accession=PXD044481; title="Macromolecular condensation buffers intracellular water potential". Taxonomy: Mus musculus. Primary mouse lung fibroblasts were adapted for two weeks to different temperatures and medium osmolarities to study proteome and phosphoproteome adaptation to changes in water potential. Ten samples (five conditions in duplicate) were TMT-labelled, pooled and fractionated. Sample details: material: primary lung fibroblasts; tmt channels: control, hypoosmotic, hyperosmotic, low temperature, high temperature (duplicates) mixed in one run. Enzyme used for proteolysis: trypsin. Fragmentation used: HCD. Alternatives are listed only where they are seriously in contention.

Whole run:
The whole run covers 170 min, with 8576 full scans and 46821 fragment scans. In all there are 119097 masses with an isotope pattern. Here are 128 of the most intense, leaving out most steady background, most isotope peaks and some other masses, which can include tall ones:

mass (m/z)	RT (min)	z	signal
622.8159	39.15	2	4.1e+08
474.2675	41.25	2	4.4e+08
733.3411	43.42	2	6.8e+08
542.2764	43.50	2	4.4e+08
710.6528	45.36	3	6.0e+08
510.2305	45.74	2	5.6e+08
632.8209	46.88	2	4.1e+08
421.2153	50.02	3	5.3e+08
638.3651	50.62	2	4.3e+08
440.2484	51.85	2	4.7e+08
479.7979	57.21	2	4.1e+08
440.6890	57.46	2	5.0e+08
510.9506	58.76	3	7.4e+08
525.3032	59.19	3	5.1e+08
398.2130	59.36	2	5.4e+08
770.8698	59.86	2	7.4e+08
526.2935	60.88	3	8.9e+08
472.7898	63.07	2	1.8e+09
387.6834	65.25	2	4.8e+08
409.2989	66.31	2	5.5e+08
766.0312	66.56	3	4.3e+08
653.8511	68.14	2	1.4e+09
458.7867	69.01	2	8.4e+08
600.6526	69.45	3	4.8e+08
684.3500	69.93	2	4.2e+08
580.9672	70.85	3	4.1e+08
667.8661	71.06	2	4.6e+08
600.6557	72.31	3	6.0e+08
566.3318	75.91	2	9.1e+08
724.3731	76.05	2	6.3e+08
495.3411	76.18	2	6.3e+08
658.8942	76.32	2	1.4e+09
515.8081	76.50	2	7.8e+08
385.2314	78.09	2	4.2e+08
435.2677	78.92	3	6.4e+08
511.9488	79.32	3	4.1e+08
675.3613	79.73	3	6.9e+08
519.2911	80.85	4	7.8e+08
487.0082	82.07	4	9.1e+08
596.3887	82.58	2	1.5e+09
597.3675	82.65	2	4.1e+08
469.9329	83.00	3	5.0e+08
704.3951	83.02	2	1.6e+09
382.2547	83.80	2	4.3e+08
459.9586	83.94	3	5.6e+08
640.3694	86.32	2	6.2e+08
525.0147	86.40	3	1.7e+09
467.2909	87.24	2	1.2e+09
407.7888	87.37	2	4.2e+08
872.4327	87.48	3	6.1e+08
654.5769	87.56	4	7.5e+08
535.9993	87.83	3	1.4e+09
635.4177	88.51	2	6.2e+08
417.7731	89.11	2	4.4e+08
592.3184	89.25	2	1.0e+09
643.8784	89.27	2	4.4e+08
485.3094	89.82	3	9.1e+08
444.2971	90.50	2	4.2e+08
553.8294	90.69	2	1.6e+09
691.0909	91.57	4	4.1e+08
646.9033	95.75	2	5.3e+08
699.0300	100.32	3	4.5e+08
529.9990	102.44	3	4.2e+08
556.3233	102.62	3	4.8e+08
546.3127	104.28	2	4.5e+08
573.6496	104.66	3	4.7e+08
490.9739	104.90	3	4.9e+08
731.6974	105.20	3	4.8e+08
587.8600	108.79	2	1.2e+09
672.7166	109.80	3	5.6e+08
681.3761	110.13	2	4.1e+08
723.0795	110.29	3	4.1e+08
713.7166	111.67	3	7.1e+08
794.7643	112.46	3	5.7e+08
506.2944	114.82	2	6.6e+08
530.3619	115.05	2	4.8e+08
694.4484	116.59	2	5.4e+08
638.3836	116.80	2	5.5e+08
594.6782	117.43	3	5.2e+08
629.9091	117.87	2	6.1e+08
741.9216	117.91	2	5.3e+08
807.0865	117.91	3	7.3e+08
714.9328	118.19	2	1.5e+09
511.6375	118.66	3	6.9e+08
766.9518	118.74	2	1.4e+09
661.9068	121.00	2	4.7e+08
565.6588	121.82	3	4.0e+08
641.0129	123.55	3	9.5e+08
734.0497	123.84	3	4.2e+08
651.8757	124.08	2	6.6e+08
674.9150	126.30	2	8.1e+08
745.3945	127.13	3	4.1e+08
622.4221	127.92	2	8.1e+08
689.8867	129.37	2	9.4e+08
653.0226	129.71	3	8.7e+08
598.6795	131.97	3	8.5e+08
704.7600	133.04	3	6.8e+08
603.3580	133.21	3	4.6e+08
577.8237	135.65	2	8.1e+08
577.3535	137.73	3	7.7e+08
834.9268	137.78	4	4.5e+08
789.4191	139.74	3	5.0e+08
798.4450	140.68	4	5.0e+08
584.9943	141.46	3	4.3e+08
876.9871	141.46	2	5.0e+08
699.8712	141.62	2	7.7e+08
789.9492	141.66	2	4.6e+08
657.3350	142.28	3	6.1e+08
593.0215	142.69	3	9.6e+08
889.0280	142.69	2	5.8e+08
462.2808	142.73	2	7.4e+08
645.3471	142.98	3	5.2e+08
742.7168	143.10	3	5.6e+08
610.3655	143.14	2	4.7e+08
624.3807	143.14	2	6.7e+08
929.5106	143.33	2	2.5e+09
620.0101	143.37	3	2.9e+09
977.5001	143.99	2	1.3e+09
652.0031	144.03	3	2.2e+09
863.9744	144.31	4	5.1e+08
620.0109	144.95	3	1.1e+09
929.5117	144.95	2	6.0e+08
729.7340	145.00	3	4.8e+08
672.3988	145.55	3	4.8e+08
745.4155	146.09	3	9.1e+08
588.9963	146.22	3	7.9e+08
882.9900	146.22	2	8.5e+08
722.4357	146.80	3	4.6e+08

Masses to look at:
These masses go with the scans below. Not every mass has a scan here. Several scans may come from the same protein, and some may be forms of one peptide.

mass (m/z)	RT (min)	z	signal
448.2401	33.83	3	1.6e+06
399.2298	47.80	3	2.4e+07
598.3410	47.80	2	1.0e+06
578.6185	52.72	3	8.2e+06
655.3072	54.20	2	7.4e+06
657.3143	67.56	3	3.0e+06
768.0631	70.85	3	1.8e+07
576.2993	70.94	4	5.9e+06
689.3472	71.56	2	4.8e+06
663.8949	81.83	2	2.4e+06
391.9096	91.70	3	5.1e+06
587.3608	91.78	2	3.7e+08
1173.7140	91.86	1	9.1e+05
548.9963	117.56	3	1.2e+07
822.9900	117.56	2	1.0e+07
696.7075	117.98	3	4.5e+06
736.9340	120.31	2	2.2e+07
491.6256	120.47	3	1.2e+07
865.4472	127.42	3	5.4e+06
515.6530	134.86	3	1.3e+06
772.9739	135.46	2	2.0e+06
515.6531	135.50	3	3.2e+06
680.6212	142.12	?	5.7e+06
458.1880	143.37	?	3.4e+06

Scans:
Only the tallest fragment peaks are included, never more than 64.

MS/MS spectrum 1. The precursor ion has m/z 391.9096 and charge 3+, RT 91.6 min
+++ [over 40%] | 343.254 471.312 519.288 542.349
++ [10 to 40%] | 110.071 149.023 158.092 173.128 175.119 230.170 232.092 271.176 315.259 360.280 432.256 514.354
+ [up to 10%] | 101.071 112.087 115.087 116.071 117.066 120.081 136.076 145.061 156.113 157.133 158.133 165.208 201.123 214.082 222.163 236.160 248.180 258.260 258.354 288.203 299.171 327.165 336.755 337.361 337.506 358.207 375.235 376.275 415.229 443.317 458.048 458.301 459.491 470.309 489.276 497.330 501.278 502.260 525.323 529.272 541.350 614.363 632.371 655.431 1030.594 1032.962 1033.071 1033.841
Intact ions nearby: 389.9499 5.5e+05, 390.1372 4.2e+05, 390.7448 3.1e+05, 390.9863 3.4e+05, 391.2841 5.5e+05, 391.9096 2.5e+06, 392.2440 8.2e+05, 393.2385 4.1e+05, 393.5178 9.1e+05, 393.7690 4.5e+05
Annotated peaks:
175.119 y1 +R
288.203 y2 +L
375.235 y3 +S
432.256 y4 +G
519.288 y5 +S
632.371 y6 +L
343.254 b1 +[TMT6plex]-I
471.312 b2 +Q
542.349 b3 +A
655.431 b4 +L
158.092 y1-NH3
271.176 y2-NH3
358.207 y3-NH3
415.229 y4-NH3
501.278 y5-H2O
502.260 y5-NH3
614.363 y6-H2O
525.323 b3-NH3
315.259 a1
443.317 a2
514.354 a3
117.066 int(SG-CO)
145.061 int(SG)
173.128 int(LS-CO)
201.123 int(LS)
214.082 int(SGS-H2O)
232.092 int(SGS)
101.071 immonium Q
112.087 immonium R-NH3
230.170 intact tag
Sequences that fit: {"[TMT6plex]-IQALSGSLR": "firm, 99%"}
Protein: Tenascin (Tnc, Q80YX1)

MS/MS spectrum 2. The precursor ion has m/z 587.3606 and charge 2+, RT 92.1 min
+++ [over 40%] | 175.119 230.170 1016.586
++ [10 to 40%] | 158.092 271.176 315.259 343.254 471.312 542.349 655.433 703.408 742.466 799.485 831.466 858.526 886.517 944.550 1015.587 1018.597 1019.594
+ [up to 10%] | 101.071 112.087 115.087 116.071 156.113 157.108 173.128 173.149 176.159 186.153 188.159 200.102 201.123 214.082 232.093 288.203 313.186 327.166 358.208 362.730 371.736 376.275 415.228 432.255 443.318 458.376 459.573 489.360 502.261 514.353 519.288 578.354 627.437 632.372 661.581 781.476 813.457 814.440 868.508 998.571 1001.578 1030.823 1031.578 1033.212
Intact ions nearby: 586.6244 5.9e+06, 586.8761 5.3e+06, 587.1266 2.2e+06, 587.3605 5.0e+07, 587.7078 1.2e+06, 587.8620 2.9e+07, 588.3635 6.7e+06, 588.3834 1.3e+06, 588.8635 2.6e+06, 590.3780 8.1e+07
The same neutral mass as scan 1, at another charge. Shared peaks include scan 1's b2, b3, b4, y1, y2, y4, y5 and y6.
Annotated peaks:
175.119 y1 +R
288.203 y2 +L
432.255 y4 +GS
519.288 y5 +S
632.372 y6 +L
703.408 y7 +A
831.466 y8 +Q
343.254 b1 +[TMT6plex]-I
471.312 b2 +Q
542.349 b3 +A
655.433 b4 +L
742.466 b5 +S
799.485 b6 +G
886.517 b7 +S
157.108 y1-H2O
158.092 y1-NH3
271.176 y2-NH3
358.208 y3-NH3
415.228 y4-NH3
502.261 y5-NH3
813.457 y8-H2O
814.440 y8-NH3
781.476 b6-H2O
868.508 b7-H2O
315.259 a1
443.318 a2
514.353 a3
627.437 a4
858.526 a7
578.354 prec-H2O 2+
173.128 int(LS-CO)
200.102 int(QA)
201.123 int(LS)
214.082 int(SGS-H2O)
232.093 int(SGS)
313.186 int(QAL)
101.071 immonium Q
112.087 immonium R-NH3
230.170 intact tag
Sequences that fit: {"[TMT6plex]-IQALSGSLR": "firm, 99%"}
Protein: Tenascin (Tnc, Q80YX1)

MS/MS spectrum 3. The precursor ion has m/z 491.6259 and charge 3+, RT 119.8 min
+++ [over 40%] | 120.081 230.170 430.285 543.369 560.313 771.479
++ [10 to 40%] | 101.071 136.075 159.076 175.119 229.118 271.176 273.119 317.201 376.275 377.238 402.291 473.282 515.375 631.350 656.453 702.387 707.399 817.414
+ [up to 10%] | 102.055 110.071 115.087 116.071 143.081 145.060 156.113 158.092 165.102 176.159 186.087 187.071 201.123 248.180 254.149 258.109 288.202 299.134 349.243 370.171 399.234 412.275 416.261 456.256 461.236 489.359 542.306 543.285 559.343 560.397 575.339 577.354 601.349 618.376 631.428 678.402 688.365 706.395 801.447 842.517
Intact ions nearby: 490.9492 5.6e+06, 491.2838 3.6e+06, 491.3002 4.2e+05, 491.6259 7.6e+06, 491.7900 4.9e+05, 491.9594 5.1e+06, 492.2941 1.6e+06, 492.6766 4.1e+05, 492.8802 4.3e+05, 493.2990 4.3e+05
Annotated peaks:
175.119 y1 +R
288.202 y2 +L
416.261 y3 +Q
473.282 y4 +G
560.313 y5 +S
631.350 y6 +A
702.387 y7 +A
817.414 y8 +D
317.201 b1 +[TMT6plex]-S
430.285 b2 +L
543.369 b3 +L
656.453 b4 +L
771.479 b5 +D
842.517 b6 +A
158.092 y1-NH3
271.176 y2-NH3
399.234 y3-NH3
456.256 y4-NH3
542.306 y5-H2O
543.285 y5-NH3
412.275 b2-H2O
402.291 a2
515.375 a3
115.087 int(AA-CO)
143.081 int(AA)
145.060 int(SG)
159.076 int(AS)
186.087 int(GQ)
187.071 int(DA)
201.123 int(LD-CO)
229.118 int(LD)
258.109 int(DAA)
273.119 int(SGQ)
101.071 immonium Q
230.170 intact tag
Sequences that fit: {"[TMT6plex]-SLLLDAASGQLR": "firm, 99%"}
Protein: Putative phospholipase B-like 2 (Plbd2, Q3TCN2)

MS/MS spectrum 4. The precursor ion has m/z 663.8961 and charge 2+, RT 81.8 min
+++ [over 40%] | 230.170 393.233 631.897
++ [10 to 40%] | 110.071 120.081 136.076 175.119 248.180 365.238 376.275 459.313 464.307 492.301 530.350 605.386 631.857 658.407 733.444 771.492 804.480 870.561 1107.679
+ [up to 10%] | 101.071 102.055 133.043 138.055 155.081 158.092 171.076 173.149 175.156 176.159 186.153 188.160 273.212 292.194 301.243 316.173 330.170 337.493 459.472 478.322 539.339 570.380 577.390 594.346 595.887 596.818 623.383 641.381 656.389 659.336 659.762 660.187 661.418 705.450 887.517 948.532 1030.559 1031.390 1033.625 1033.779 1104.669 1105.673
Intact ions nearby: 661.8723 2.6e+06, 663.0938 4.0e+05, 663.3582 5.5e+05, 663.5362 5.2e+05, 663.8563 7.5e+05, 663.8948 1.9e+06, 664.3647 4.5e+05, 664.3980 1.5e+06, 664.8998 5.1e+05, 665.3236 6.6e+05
Annotated peaks:
376.275 y1 +K[TMT6plex]
594.346 y3 +AM[Oxidation]
393.233 b1 +[TMT6plex]-Y
492.301 b2 +V
605.386 b3 +L
733.444 b4 +Q
804.480 b5 +A
459.313 y2-CH4SO
530.350 y3-CH4SO
658.407 y4-CH4SO
771.492 y5-CH4SO
870.561 y6-CH4SO
887.517 b6-CH4SO
365.238 a1
464.307 a2
577.390 a3
705.450 a4
631.897 prec-CH4SO 2+
101.071 immonium Q
136.076 immonium Y
230.170 intact tag
Sequences that fit: {"[TMT6plex]-YVLQAM[Oxidation]K[TMT6plex]": "firm, 99%"}
Protein: Mitochondrial import inner membrane translocase subunit TIM14 (Dnajc19, Q9CQV7)

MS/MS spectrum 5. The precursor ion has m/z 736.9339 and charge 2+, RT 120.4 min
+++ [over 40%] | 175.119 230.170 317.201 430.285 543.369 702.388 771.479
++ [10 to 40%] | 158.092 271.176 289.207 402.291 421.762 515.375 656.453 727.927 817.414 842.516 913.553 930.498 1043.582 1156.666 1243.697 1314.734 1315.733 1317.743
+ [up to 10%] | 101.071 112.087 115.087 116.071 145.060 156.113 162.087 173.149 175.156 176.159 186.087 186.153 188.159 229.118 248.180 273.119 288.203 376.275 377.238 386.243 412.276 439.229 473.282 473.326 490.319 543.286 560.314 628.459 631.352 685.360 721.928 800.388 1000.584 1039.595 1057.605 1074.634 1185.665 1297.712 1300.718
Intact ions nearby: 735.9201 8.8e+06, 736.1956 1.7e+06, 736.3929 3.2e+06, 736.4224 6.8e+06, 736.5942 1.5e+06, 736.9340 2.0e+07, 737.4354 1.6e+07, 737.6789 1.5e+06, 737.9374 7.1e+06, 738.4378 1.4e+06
The same neutral mass as scan 3, in a different charge state. Shared peaks include scan 3's b6, y1, y2, y4, y5, y6, y7 and y8.
Annotated peaks:
175.119 y1 +R
288.203 y2 +L
473.282 y4 +GQ
560.314 y5 +S
631.352 y6 +A
702.388 y7 +A
817.414 y8 +D
930.498 y9 +L
1043.582 y10 +L
1156.666 y11 +L
317.201 b1 +[TMT6plex]-S
430.285 b2 +L
543.369 b3 +L
656.453 b4 +L
771.479 b5 +D
842.516 b6 +A
913.553 b7 +A
1000.584 b8 +S
1057.605 b9 +G
1185.665 b10 +Q
158.092 y1-NH3
271.176 y2-NH3
543.286 y5-NH3
685.360 y7-NH3
800.388 y8-NH3
412.276 b2-H2O
1039.595 b9-H2O
289.207 a1
402.291 a2
515.375 a3
628.459 a4
727.927 prec-H2O 2+
145.060 int(SG)
186.087 int(GQ)
229.118 int(LD)
273.119 int(SGQ)
101.071 immonium Q
112.087 immonium R-NH3
230.170 intact tag
Sequences that fit: {"[TMT6plex]-SLLLDAASGQLR": "firm, 99%"}
Protein: Putative phospholipase B-like 2 (Plbd2, Q3TCN2)

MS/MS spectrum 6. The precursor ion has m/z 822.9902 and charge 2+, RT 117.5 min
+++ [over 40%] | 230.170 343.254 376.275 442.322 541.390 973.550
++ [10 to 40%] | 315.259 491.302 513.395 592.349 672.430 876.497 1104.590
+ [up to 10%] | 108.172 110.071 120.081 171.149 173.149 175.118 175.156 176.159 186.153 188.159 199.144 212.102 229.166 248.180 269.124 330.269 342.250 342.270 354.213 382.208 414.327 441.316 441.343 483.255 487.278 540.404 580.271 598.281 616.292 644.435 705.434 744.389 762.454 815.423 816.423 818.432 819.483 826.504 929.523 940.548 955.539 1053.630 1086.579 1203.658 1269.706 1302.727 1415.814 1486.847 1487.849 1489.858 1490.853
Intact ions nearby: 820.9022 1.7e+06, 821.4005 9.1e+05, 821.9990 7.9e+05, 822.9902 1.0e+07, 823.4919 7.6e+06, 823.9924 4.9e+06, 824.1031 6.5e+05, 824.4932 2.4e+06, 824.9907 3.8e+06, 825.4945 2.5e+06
Annotated peaks:
376.275 y1 +K[TMT6plex]
491.302 y2 +D
592.349 y3 +T
705.434 y4 +I
762.454 y5 +G
819.483 y6 +G
876.497 y7 +G
973.550 y8 +P
487.278 y8 2+
1104.590 y9 +M
1203.658 y10 +V
1302.727 y11 +V
343.254 b1 +[TMT6plex]-I
442.322 b2 +V
541.390 b3 +V
672.430 b4 +M
826.504 b6 +PG
940.548 b8 +GG
1053.630 b9 +I
1269.706 b11 +TD
955.539 y8-H2O
1086.579 y9-H2O
315.259 a1
414.327 a2
513.395 a3
644.435 a4
171.149 int(VV-CO)
199.144 int(VV)
212.102 int(PGG)
269.124 int(PGGG)
382.208 int(PGGGI)
483.255 int(PGGGIT)
230.170 intact tag
Sequences that fit: {"[TMT6plex]-IVVMPGGGITDK[TMT6plex]": "firm, 99%"}
Protein: Copper homeostasis protein cutC homolog (Cutc, Q9D8X1)

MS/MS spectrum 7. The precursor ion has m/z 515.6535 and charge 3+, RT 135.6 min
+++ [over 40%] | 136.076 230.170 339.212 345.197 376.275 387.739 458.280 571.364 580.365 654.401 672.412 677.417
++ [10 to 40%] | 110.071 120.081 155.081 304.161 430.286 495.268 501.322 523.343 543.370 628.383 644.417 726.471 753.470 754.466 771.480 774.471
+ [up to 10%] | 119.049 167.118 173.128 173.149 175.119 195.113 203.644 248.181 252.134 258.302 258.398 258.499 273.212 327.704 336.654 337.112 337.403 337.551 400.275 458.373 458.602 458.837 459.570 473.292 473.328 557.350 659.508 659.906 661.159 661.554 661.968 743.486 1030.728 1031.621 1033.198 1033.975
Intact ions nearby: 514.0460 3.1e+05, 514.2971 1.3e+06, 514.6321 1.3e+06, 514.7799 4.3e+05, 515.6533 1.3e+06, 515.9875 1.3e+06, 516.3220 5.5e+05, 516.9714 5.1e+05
Annotated peaks:
376.275 y1 +K[TMT6plex]
523.343 y2 +F
580.365 y3 +G
677.417 y4 +P
339.212 y4 2+
774.471 y5 +P
387.739 y5 2+
345.197 b1 +[TMT6plex]-D
458.280 b2 +L
571.364 b3 +L
672.412 b4 +T
771.480 b5 +V
654.401 b4-H2O
753.470 b5-H2O
430.286 a2
543.370 a3
644.417 a4
743.486 a5
155.081 int(PG)
167.118 int(PP-CO)
195.113 int(PP)
252.134 int(PPG)
120.081 immonium F
230.170 intact tag
Sequences that fit: {"[TMT6plex]-DLLTVPPGFK[TMT6plex]": "firm, 99%"}
Protein: Superkiller complex protein 2 (Skic2, Q6NZR5)

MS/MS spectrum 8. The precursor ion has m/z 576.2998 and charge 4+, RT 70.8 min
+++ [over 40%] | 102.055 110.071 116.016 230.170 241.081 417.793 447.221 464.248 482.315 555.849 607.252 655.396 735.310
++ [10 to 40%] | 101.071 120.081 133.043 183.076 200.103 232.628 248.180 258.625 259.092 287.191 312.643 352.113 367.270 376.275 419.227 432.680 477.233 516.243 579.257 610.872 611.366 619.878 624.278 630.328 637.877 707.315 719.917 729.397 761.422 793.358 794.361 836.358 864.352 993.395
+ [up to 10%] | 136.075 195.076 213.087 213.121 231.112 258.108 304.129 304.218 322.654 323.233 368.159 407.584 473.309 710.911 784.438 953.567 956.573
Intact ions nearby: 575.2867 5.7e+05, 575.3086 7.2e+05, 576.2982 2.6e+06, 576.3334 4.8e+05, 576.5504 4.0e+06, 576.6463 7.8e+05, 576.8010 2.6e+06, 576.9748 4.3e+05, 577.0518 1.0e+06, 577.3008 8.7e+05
Annotated peaks:
376.275 y1 +K[TMT6plex]
367.270 y2 2+ +K[TMT6plex]
417.793 y3 2+ +T
482.315 y4 2+ +E
555.849 y5 2+ +F
619.878 y6 2+ +Q
655.396 y7 2+ +A
719.917 y8 2+ +E
784.438 y9 2+ +E
287.191 b1 +[TMT6plex]-G
447.221 b2 +C[Carbamidomethyl]
607.252 b3 +C[Carbamidomethyl]
735.310 b4 +Q
864.352 b5 +E
993.395 b6 +E
473.309 y4-H2O 2+
610.872 y6-H2O 2+
611.366 y6-NH3 2+
710.911 y8-H2O 2+
419.227 a2
579.257 a3
707.315 a4
836.358 a5
200.103 int(AQ)
241.081 int(EE-H2O)
258.108 int(QE)
259.092 int(EE)
101.071 immonium Q
102.055 immonium E
120.081 immonium F
133.043 immonium C(cam)
230.170 intact tag
Sequences that fit: {"[TMT6plex]-GC[Carbamidomethyl]C[Carbamidomethyl]QEEAQFETK[TMT6plex]K[TMT6plex]": "firm, 99%"}
Protein: Selenoprotein F (Selenof, Q9ERR7)

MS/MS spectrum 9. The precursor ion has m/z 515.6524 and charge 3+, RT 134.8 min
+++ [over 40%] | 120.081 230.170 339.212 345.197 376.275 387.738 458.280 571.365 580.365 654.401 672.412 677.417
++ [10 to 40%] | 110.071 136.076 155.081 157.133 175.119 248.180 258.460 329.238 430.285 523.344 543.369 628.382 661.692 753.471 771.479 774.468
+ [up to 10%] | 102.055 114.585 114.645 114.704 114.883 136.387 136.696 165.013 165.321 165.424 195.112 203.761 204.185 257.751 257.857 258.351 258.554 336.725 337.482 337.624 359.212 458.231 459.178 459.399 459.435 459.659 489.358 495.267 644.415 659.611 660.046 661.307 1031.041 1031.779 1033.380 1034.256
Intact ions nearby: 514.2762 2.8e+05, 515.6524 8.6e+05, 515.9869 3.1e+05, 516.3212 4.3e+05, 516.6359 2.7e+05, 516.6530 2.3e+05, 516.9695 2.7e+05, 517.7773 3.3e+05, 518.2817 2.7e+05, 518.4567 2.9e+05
The same precursor as scan 7. The peaks in common include that scan's b5, y1, y2, y3, y4, y4 2+, y5 and y5 2+.
Annotated peaks:
376.275 y1 +K[TMT6plex]
523.344 y2 +F
580.365 y3 +G
677.417 y4 +P
339.212 y4 2+
774.468 y5 +P
387.738 y5 2+
345.197 b1 +[TMT6plex]-D
458.280 b2 +L
571.365 b3 +L
672.412 b4 +T
771.479 b5 +V
654.401 b4-H2O
753.471 b5-H2O
430.285 a2
543.369 a3
644.415 a4
155.081 int(PG)
195.112 int(PP)
120.081 immonium F
230.170 intact tag
Sequences that fit: {"[TMT6plex]-DLLTVPPGFK[TMT6plex]": "firm, 99%"}
Protein: Superkiller complex protein 2 (Skic2, Q6NZR5)

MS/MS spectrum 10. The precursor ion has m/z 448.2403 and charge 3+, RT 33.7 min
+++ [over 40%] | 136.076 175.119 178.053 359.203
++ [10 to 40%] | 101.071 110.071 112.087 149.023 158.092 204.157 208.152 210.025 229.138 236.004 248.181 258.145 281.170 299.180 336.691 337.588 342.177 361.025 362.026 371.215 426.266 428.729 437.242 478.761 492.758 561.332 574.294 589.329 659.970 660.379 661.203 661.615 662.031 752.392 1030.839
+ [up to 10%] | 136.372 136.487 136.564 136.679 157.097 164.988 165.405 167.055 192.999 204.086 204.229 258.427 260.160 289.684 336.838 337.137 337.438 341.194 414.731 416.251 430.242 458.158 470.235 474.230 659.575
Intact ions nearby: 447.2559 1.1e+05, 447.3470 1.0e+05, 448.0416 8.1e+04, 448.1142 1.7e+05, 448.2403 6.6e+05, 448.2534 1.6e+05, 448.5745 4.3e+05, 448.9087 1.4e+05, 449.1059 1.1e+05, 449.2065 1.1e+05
Annotated peaks:
175.119 y1 +R
359.203 y3 +PS
574.294 y5 +SQ
428.729 b5 2+
492.758 b6 2+ +Q
158.092 y1-NH3
341.194 y3-H2O
342.177 y3-NH3
470.235 y4-NH3
426.266 b2-NH3
589.329 b3-NH3
752.392 b4-NH3
101.071 immonium Q
112.087 immonium R-NH3
136.076 immonium Y
Sequences that fit: {"[TMT6plex]-RGYYSQPSR": "firm, 98%"}
Protein: Tight junction protein 2 (Tjp2, Q9Z0U1)

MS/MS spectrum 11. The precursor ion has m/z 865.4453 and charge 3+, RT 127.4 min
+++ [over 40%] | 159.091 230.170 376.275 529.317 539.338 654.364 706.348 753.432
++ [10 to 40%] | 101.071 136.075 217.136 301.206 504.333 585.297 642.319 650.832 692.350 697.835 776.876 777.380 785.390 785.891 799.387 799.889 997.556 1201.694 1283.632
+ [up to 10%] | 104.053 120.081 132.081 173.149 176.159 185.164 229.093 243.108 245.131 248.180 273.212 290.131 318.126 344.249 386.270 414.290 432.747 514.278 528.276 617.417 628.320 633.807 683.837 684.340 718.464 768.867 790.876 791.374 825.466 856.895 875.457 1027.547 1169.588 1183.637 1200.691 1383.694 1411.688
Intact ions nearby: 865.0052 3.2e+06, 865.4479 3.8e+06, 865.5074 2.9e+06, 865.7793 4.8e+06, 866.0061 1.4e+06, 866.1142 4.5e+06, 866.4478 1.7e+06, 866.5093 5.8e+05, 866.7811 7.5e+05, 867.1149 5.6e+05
Annotated peaks:
376.275 y1 +K[TMT6plex]
539.338 y2 +Y
654.364 y3 +D
753.432 y4 +V
997.556 y6 +MI
1183.637 y7 +W
386.270 b1 +[TMT6plex]-R
528.276 b7 2+
1169.588 b8 +N
585.297 b8 2+
1283.632 b9 +N
642.319 b9 2+
1411.688 b10 +Q
706.348 b10 2+
799.387 b11 2+ +W
875.457 b6-NH3
633.807 b9-NH3 2+
697.835 b10-NH3 2+
790.876 b11-NH3 2+
1383.694 a10
217.136 int(MI-CO)
229.093 int(NN)
243.108 int(NQ)
245.131 int(MI)
290.131 int(WM-CO)
318.126 int(WM)
101.071 immonium Q
104.053 immonium M
120.081 immonium F
136.075 immonium Y
159.091 immonium W
230.170 intact tag
791.374 b11-NH3 2+ iso1
799.889 b11 2+ iso1
Sequences that fit: {"[TMT6plex]-RFNSGTYNNQWMIVDYK[TMT6plex]": "firm, 99%"}
Protein: Putative phospholipase B-like 2 (Plbd2, Q3TCN2)

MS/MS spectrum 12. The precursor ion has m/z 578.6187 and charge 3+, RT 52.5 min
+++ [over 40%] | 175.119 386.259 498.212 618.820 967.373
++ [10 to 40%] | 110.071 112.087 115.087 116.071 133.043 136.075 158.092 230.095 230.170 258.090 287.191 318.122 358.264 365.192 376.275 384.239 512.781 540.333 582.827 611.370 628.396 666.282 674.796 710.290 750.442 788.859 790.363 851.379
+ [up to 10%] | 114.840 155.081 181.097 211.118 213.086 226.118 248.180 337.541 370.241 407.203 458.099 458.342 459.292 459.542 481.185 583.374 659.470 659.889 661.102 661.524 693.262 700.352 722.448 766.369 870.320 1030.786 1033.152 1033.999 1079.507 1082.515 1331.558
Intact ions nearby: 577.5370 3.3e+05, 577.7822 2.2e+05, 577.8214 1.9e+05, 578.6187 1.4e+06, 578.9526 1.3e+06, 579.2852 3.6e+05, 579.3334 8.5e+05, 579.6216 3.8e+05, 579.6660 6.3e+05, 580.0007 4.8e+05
Annotated peaks:
175.119 y1 +R
498.212 y3 +YC[Carbamidomethyl]
710.290 y5 +PD
870.320 y6 +C[Carbamidomethyl]
967.373 y7 +P
674.796 y11 2+
287.191 b1 +[TMT6plex]-G
386.259 b2 +V
540.333 b4 +PG
611.370 b5 +A
384.239 b6 2+ +R
512.781 b8 2+ +PC[Carbamidomethyl]
618.820 b10 2+ +PD
700.352 b11 2+ +Y
158.092 y1-NH3
318.122 y2-NH3
481.185 y3-NH3
693.262 y5-NH3
1331.558 y11-NH3
666.282 y11-NH3 2+
750.442 b6-NH3
358.264 a2
583.374 a5
155.081 int(PG)
213.086 int(PD)
226.118 int(PGA)
230.095 int(PC[Carbamidomethyl]-CO)
258.090 int(PC[Carbamidomethyl])
112.087 immonium R-NH3
133.043 immonium C(cam)
136.075 immonium Y
230.170 intact tag
Sequences that fit: {"[TMT6plex]-GVPGARPC[Carbamidomethyl]PDYC[Carbamidomethyl]R": "firm, 99%"}
Protein: Glypican-1 (Gpc1, Q9QZF2)

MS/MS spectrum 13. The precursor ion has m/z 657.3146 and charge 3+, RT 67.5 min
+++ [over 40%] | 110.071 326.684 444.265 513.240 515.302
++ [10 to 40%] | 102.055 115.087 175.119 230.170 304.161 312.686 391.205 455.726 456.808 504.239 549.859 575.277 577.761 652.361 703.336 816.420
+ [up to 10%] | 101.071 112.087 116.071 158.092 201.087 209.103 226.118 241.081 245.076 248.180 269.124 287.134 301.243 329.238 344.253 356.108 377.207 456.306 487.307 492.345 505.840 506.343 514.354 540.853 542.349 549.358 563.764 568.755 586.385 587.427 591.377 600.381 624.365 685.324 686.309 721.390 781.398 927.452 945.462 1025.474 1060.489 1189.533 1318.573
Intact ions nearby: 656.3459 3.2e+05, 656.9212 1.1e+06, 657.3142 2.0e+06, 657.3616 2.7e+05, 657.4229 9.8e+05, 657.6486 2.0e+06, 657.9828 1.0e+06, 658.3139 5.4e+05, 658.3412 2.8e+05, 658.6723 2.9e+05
Annotated peaks:
175.119 y1 +R
304.161 y2 +E
504.239 y4 +AE
575.277 y5 +A
703.336 y6 +Q
816.420 y7 +L
945.462 y8 +E
1060.489 y9 +D
1189.533 y10 +E
1318.573 y11 +E
329.238 b1 +[TMT6plex]-V
444.265 b2 +D
515.302 b3 +A
652.361 b4 +H
326.684 b4 2+
781.398 b5 +E
391.205 b5 2+
455.726 b6 2+ +E
1025.474 b7 +D
513.240 b7 2+
577.761 b8 2+ +E
158.092 y1-NH3
287.134 y2-NH3
685.324 y6-H2O
686.309 y6-NH3
927.452 y8-H2O
568.755 b8-H2O 2+
301.243 a1
487.307 a3
624.365 a4
201.087 int(AE)
209.103 int(AH)
245.076 int(ED)
101.071 immonium Q
102.055 immonium E
110.071 immonium H
112.087 immonium R-NH3
230.170 intact tag
Sequences that fit: {"[TMT6plex]-VDAHEEDELQAAEER": "firm, 99%"}
Protein: Coiled-coil domain-containing protein 93 (Ccdc93, E9QAD4)

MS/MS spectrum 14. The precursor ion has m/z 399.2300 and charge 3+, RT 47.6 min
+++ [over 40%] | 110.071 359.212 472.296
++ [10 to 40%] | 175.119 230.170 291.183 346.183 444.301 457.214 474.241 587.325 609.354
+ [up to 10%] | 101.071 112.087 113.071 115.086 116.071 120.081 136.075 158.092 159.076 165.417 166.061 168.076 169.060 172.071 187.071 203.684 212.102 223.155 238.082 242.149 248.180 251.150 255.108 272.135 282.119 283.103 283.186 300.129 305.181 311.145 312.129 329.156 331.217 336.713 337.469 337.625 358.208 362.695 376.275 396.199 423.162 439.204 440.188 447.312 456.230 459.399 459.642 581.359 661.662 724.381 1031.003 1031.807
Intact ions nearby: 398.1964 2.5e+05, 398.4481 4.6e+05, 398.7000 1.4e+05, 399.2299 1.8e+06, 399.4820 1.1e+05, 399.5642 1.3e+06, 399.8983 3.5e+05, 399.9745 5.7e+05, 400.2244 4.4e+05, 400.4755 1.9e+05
Annotated peaks:
175.119 y1 +R
346.183 y3 +GN
474.241 y4 +Q
587.325 y5 +I
724.381 y6 +H
362.695 y6 2+
359.212 b1 +[TMT6plex]-E
472.296 b2 +L
609.354 b3 +H
305.181 b3 2+
158.092 y1-NH3
272.135 y2-NH3
329.156 y3-NH3
456.230 y4-H2O
457.214 y4-NH3
331.217 a1
444.301 a2
581.359 a3
172.071 int(GN)
223.155 int(LH-CO)
242.149 int(IQ)
251.150 int(LH)
300.129 int(QGN)
101.071 immonium Q
110.071 immonium H
112.087 immonium R-NH3
230.170 intact tag
Sequences that fit: {"[TMT6plex]-ELHIQGNR": "firm, 99%"}
Protein: Ras suppressor protein 1 (Rsu1, Q01730)

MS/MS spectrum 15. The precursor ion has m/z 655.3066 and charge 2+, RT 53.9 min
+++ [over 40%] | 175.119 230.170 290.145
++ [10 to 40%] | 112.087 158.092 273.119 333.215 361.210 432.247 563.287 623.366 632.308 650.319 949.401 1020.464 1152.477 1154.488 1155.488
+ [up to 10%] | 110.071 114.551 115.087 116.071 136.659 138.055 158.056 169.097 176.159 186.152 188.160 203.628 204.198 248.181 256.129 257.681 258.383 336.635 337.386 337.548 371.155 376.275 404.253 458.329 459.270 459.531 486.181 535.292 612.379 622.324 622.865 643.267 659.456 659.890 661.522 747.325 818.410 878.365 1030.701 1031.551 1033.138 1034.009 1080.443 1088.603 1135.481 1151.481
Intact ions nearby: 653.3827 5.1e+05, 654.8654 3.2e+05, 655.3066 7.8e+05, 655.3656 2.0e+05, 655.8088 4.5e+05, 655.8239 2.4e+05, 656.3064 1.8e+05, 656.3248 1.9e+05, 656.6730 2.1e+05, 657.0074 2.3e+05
Annotated peaks:
175.119 y1 +R
290.145 y2 +D
747.325 y7
878.365 y8 +M
949.401 y9 +A
361.210 b1 +[TMT6plex]-M
432.247 b2 +A
563.287 b3 +M
650.319 b4 +S
818.410 b6 +PA
1020.464 b8 +SD
158.092 y1-NH3
273.119 y2-NH3
643.267 y6-NH3
632.308 b4-H2O
333.215 a1
404.253 a2
535.292 a3
622.324 a4
169.097 int(PA)
256.129 int(SPA)
371.155 int(PASD)
486.181 int(PASDD)
112.087 immonium R-NH3
230.170 intact tag
Sequences that fit: {"[TMT6plex]-MAMSPASDDR": "firm, 99%"}
Protein: Glypican-1 (Gpc1, Q9QZF2)

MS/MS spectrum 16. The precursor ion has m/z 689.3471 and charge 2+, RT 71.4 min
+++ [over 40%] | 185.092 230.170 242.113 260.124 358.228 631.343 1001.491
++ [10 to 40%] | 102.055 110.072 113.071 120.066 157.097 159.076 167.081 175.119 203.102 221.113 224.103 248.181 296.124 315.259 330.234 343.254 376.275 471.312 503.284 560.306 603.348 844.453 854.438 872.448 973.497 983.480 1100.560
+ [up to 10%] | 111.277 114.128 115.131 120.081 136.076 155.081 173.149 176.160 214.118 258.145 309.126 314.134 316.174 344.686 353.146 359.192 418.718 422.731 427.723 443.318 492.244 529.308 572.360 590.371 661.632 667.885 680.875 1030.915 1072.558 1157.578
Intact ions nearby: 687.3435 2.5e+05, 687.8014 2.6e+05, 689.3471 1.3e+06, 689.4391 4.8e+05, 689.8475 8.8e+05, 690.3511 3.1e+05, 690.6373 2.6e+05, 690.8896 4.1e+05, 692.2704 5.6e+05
Annotated peaks:
120.066 y1 +T
221.113 y2 +T
343.254 b1 +[TMT6plex]-L
503.284 b2 +C[Carbamidomethyl]
560.306 b3 +G
631.343 b4 +A
872.448 b7 +GPS
1001.491 b8 +E
1100.560 b9 +V
1157.578 b10 +G
102.055 y1-H2O
203.102 y2-H2O
260.124 y3-H2O
359.192 y4-H2O
854.438 b7-H2O
983.480 b8-H2O
315.259 a1
603.348 a4
844.453 a7
973.497 a8
1072.558 a9
155.081 int(GP)
157.097 int(VG)
159.076 int(GT)
167.081 int(PS-H2O)
185.092 int(PS)
224.103 int(GPS-H2O)
242.113 int(GPS)
258.145 int(VGT)
296.124 int(PSE-H2O)
314.134 int(PSE)
230.170 intact tag
Sequences that fit: {"[TMT6plex]-LC[Carbamidomethyl]GAGPSEVGTT": "firm, 99%"}
Protein: L-fucose kinase (Fcsk, Q7TMC8)

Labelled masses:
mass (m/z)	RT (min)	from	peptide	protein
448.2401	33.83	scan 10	[TMT6plex]-RGYYSQPSR	Tjp2
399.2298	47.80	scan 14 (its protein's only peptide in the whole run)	[TMT6plex]-ELHIQGNR	Rsu1 (rests on one peptide)
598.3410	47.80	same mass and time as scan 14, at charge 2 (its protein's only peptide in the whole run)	[TMT6plex]-ELHIQGNR	Rsu1 (rests on one peptide)
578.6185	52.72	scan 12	[TMT6plex]-GVPGARPC[Carbamidomethyl]PDYC[Carbamidomethyl]R	Gpc1
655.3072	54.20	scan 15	[TMT6plex]-MAMSPASDDR	Gpc1
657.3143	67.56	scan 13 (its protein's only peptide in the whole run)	[TMT6plex]-VDAHEEDELQAAEER	Ccdc93 (rests on one peptide)
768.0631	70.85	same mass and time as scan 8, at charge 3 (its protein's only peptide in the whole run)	[TMT6plex]-GC[Carbamidomethyl]C[Carbamidomethyl]QEEAQFETK[TMT6plex]K[TMT6plex]	Selenof (rests on one peptide)
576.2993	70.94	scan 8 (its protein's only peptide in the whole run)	[TMT6plex]-GC[Carbamidomethyl]C[Carbamidomethyl]QEEAQFETK[TMT6plex]K[TMT6plex]	Selenof (rests on one peptide)
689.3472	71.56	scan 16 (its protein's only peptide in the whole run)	[TMT6plex]-LC[Carbamidomethyl]GAGPSEVGTT	Fcsk (rests on one peptide)
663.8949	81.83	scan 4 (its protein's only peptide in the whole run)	[TMT6plex]-YVLQAM[Oxidation]K[TMT6plex]	Dnajc19 (rests on one peptide)
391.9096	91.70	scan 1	[TMT6plex]-IQALSGSLR	Tnc
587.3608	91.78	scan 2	[TMT6plex]-IQALSGSLR	Tnc
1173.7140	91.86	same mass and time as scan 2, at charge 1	[TMT6plex]-IQALSGSLR	Tnc
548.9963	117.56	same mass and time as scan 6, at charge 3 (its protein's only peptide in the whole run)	[TMT6plex]-IVVMPGGGITDK[TMT6plex]	Cutc (rests on one peptide)
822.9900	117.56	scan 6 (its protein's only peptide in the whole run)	[TMT6plex]-IVVMPGGGITDK[TMT6plex]	Cutc (rests on one peptide)
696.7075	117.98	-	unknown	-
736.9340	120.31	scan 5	[TMT6plex]-SLLLDAASGQLR	Plbd2
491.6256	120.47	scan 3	[TMT6plex]-SLLLDAASGQLR	Plbd2
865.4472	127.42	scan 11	[TMT6plex]-RFNSGTYNNQWMIVDYK[TMT6plex]	Plbd2
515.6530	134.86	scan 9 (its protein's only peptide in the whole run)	[TMT6plex]-DLLTVPPGFK[TMT6plex]	Skic2 (rests on one peptide)
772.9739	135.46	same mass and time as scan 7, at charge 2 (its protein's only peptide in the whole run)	[TMT6plex]-DLLTVPPGFK[TMT6plex]	Skic2 (rests on one peptide)
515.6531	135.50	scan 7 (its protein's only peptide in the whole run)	[TMT6plex]-DLLTVPPGFK[TMT6plex]	Skic2 (rests on one peptide)
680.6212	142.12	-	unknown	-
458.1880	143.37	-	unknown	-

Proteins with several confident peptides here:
- Scans 3, 5 and 11: 2 peptides of Putative phospholipase B-like 2 (Plbd2, Q3TCN2). These scans cover residues 68-79 and 373-389 of its 594 residues.
- Scans 12 and 15: 2 peptides of Glypican-1 (Gpc1, Q9QZF2). These scans cover residues 260-272 and 404-413 of its 557 residues.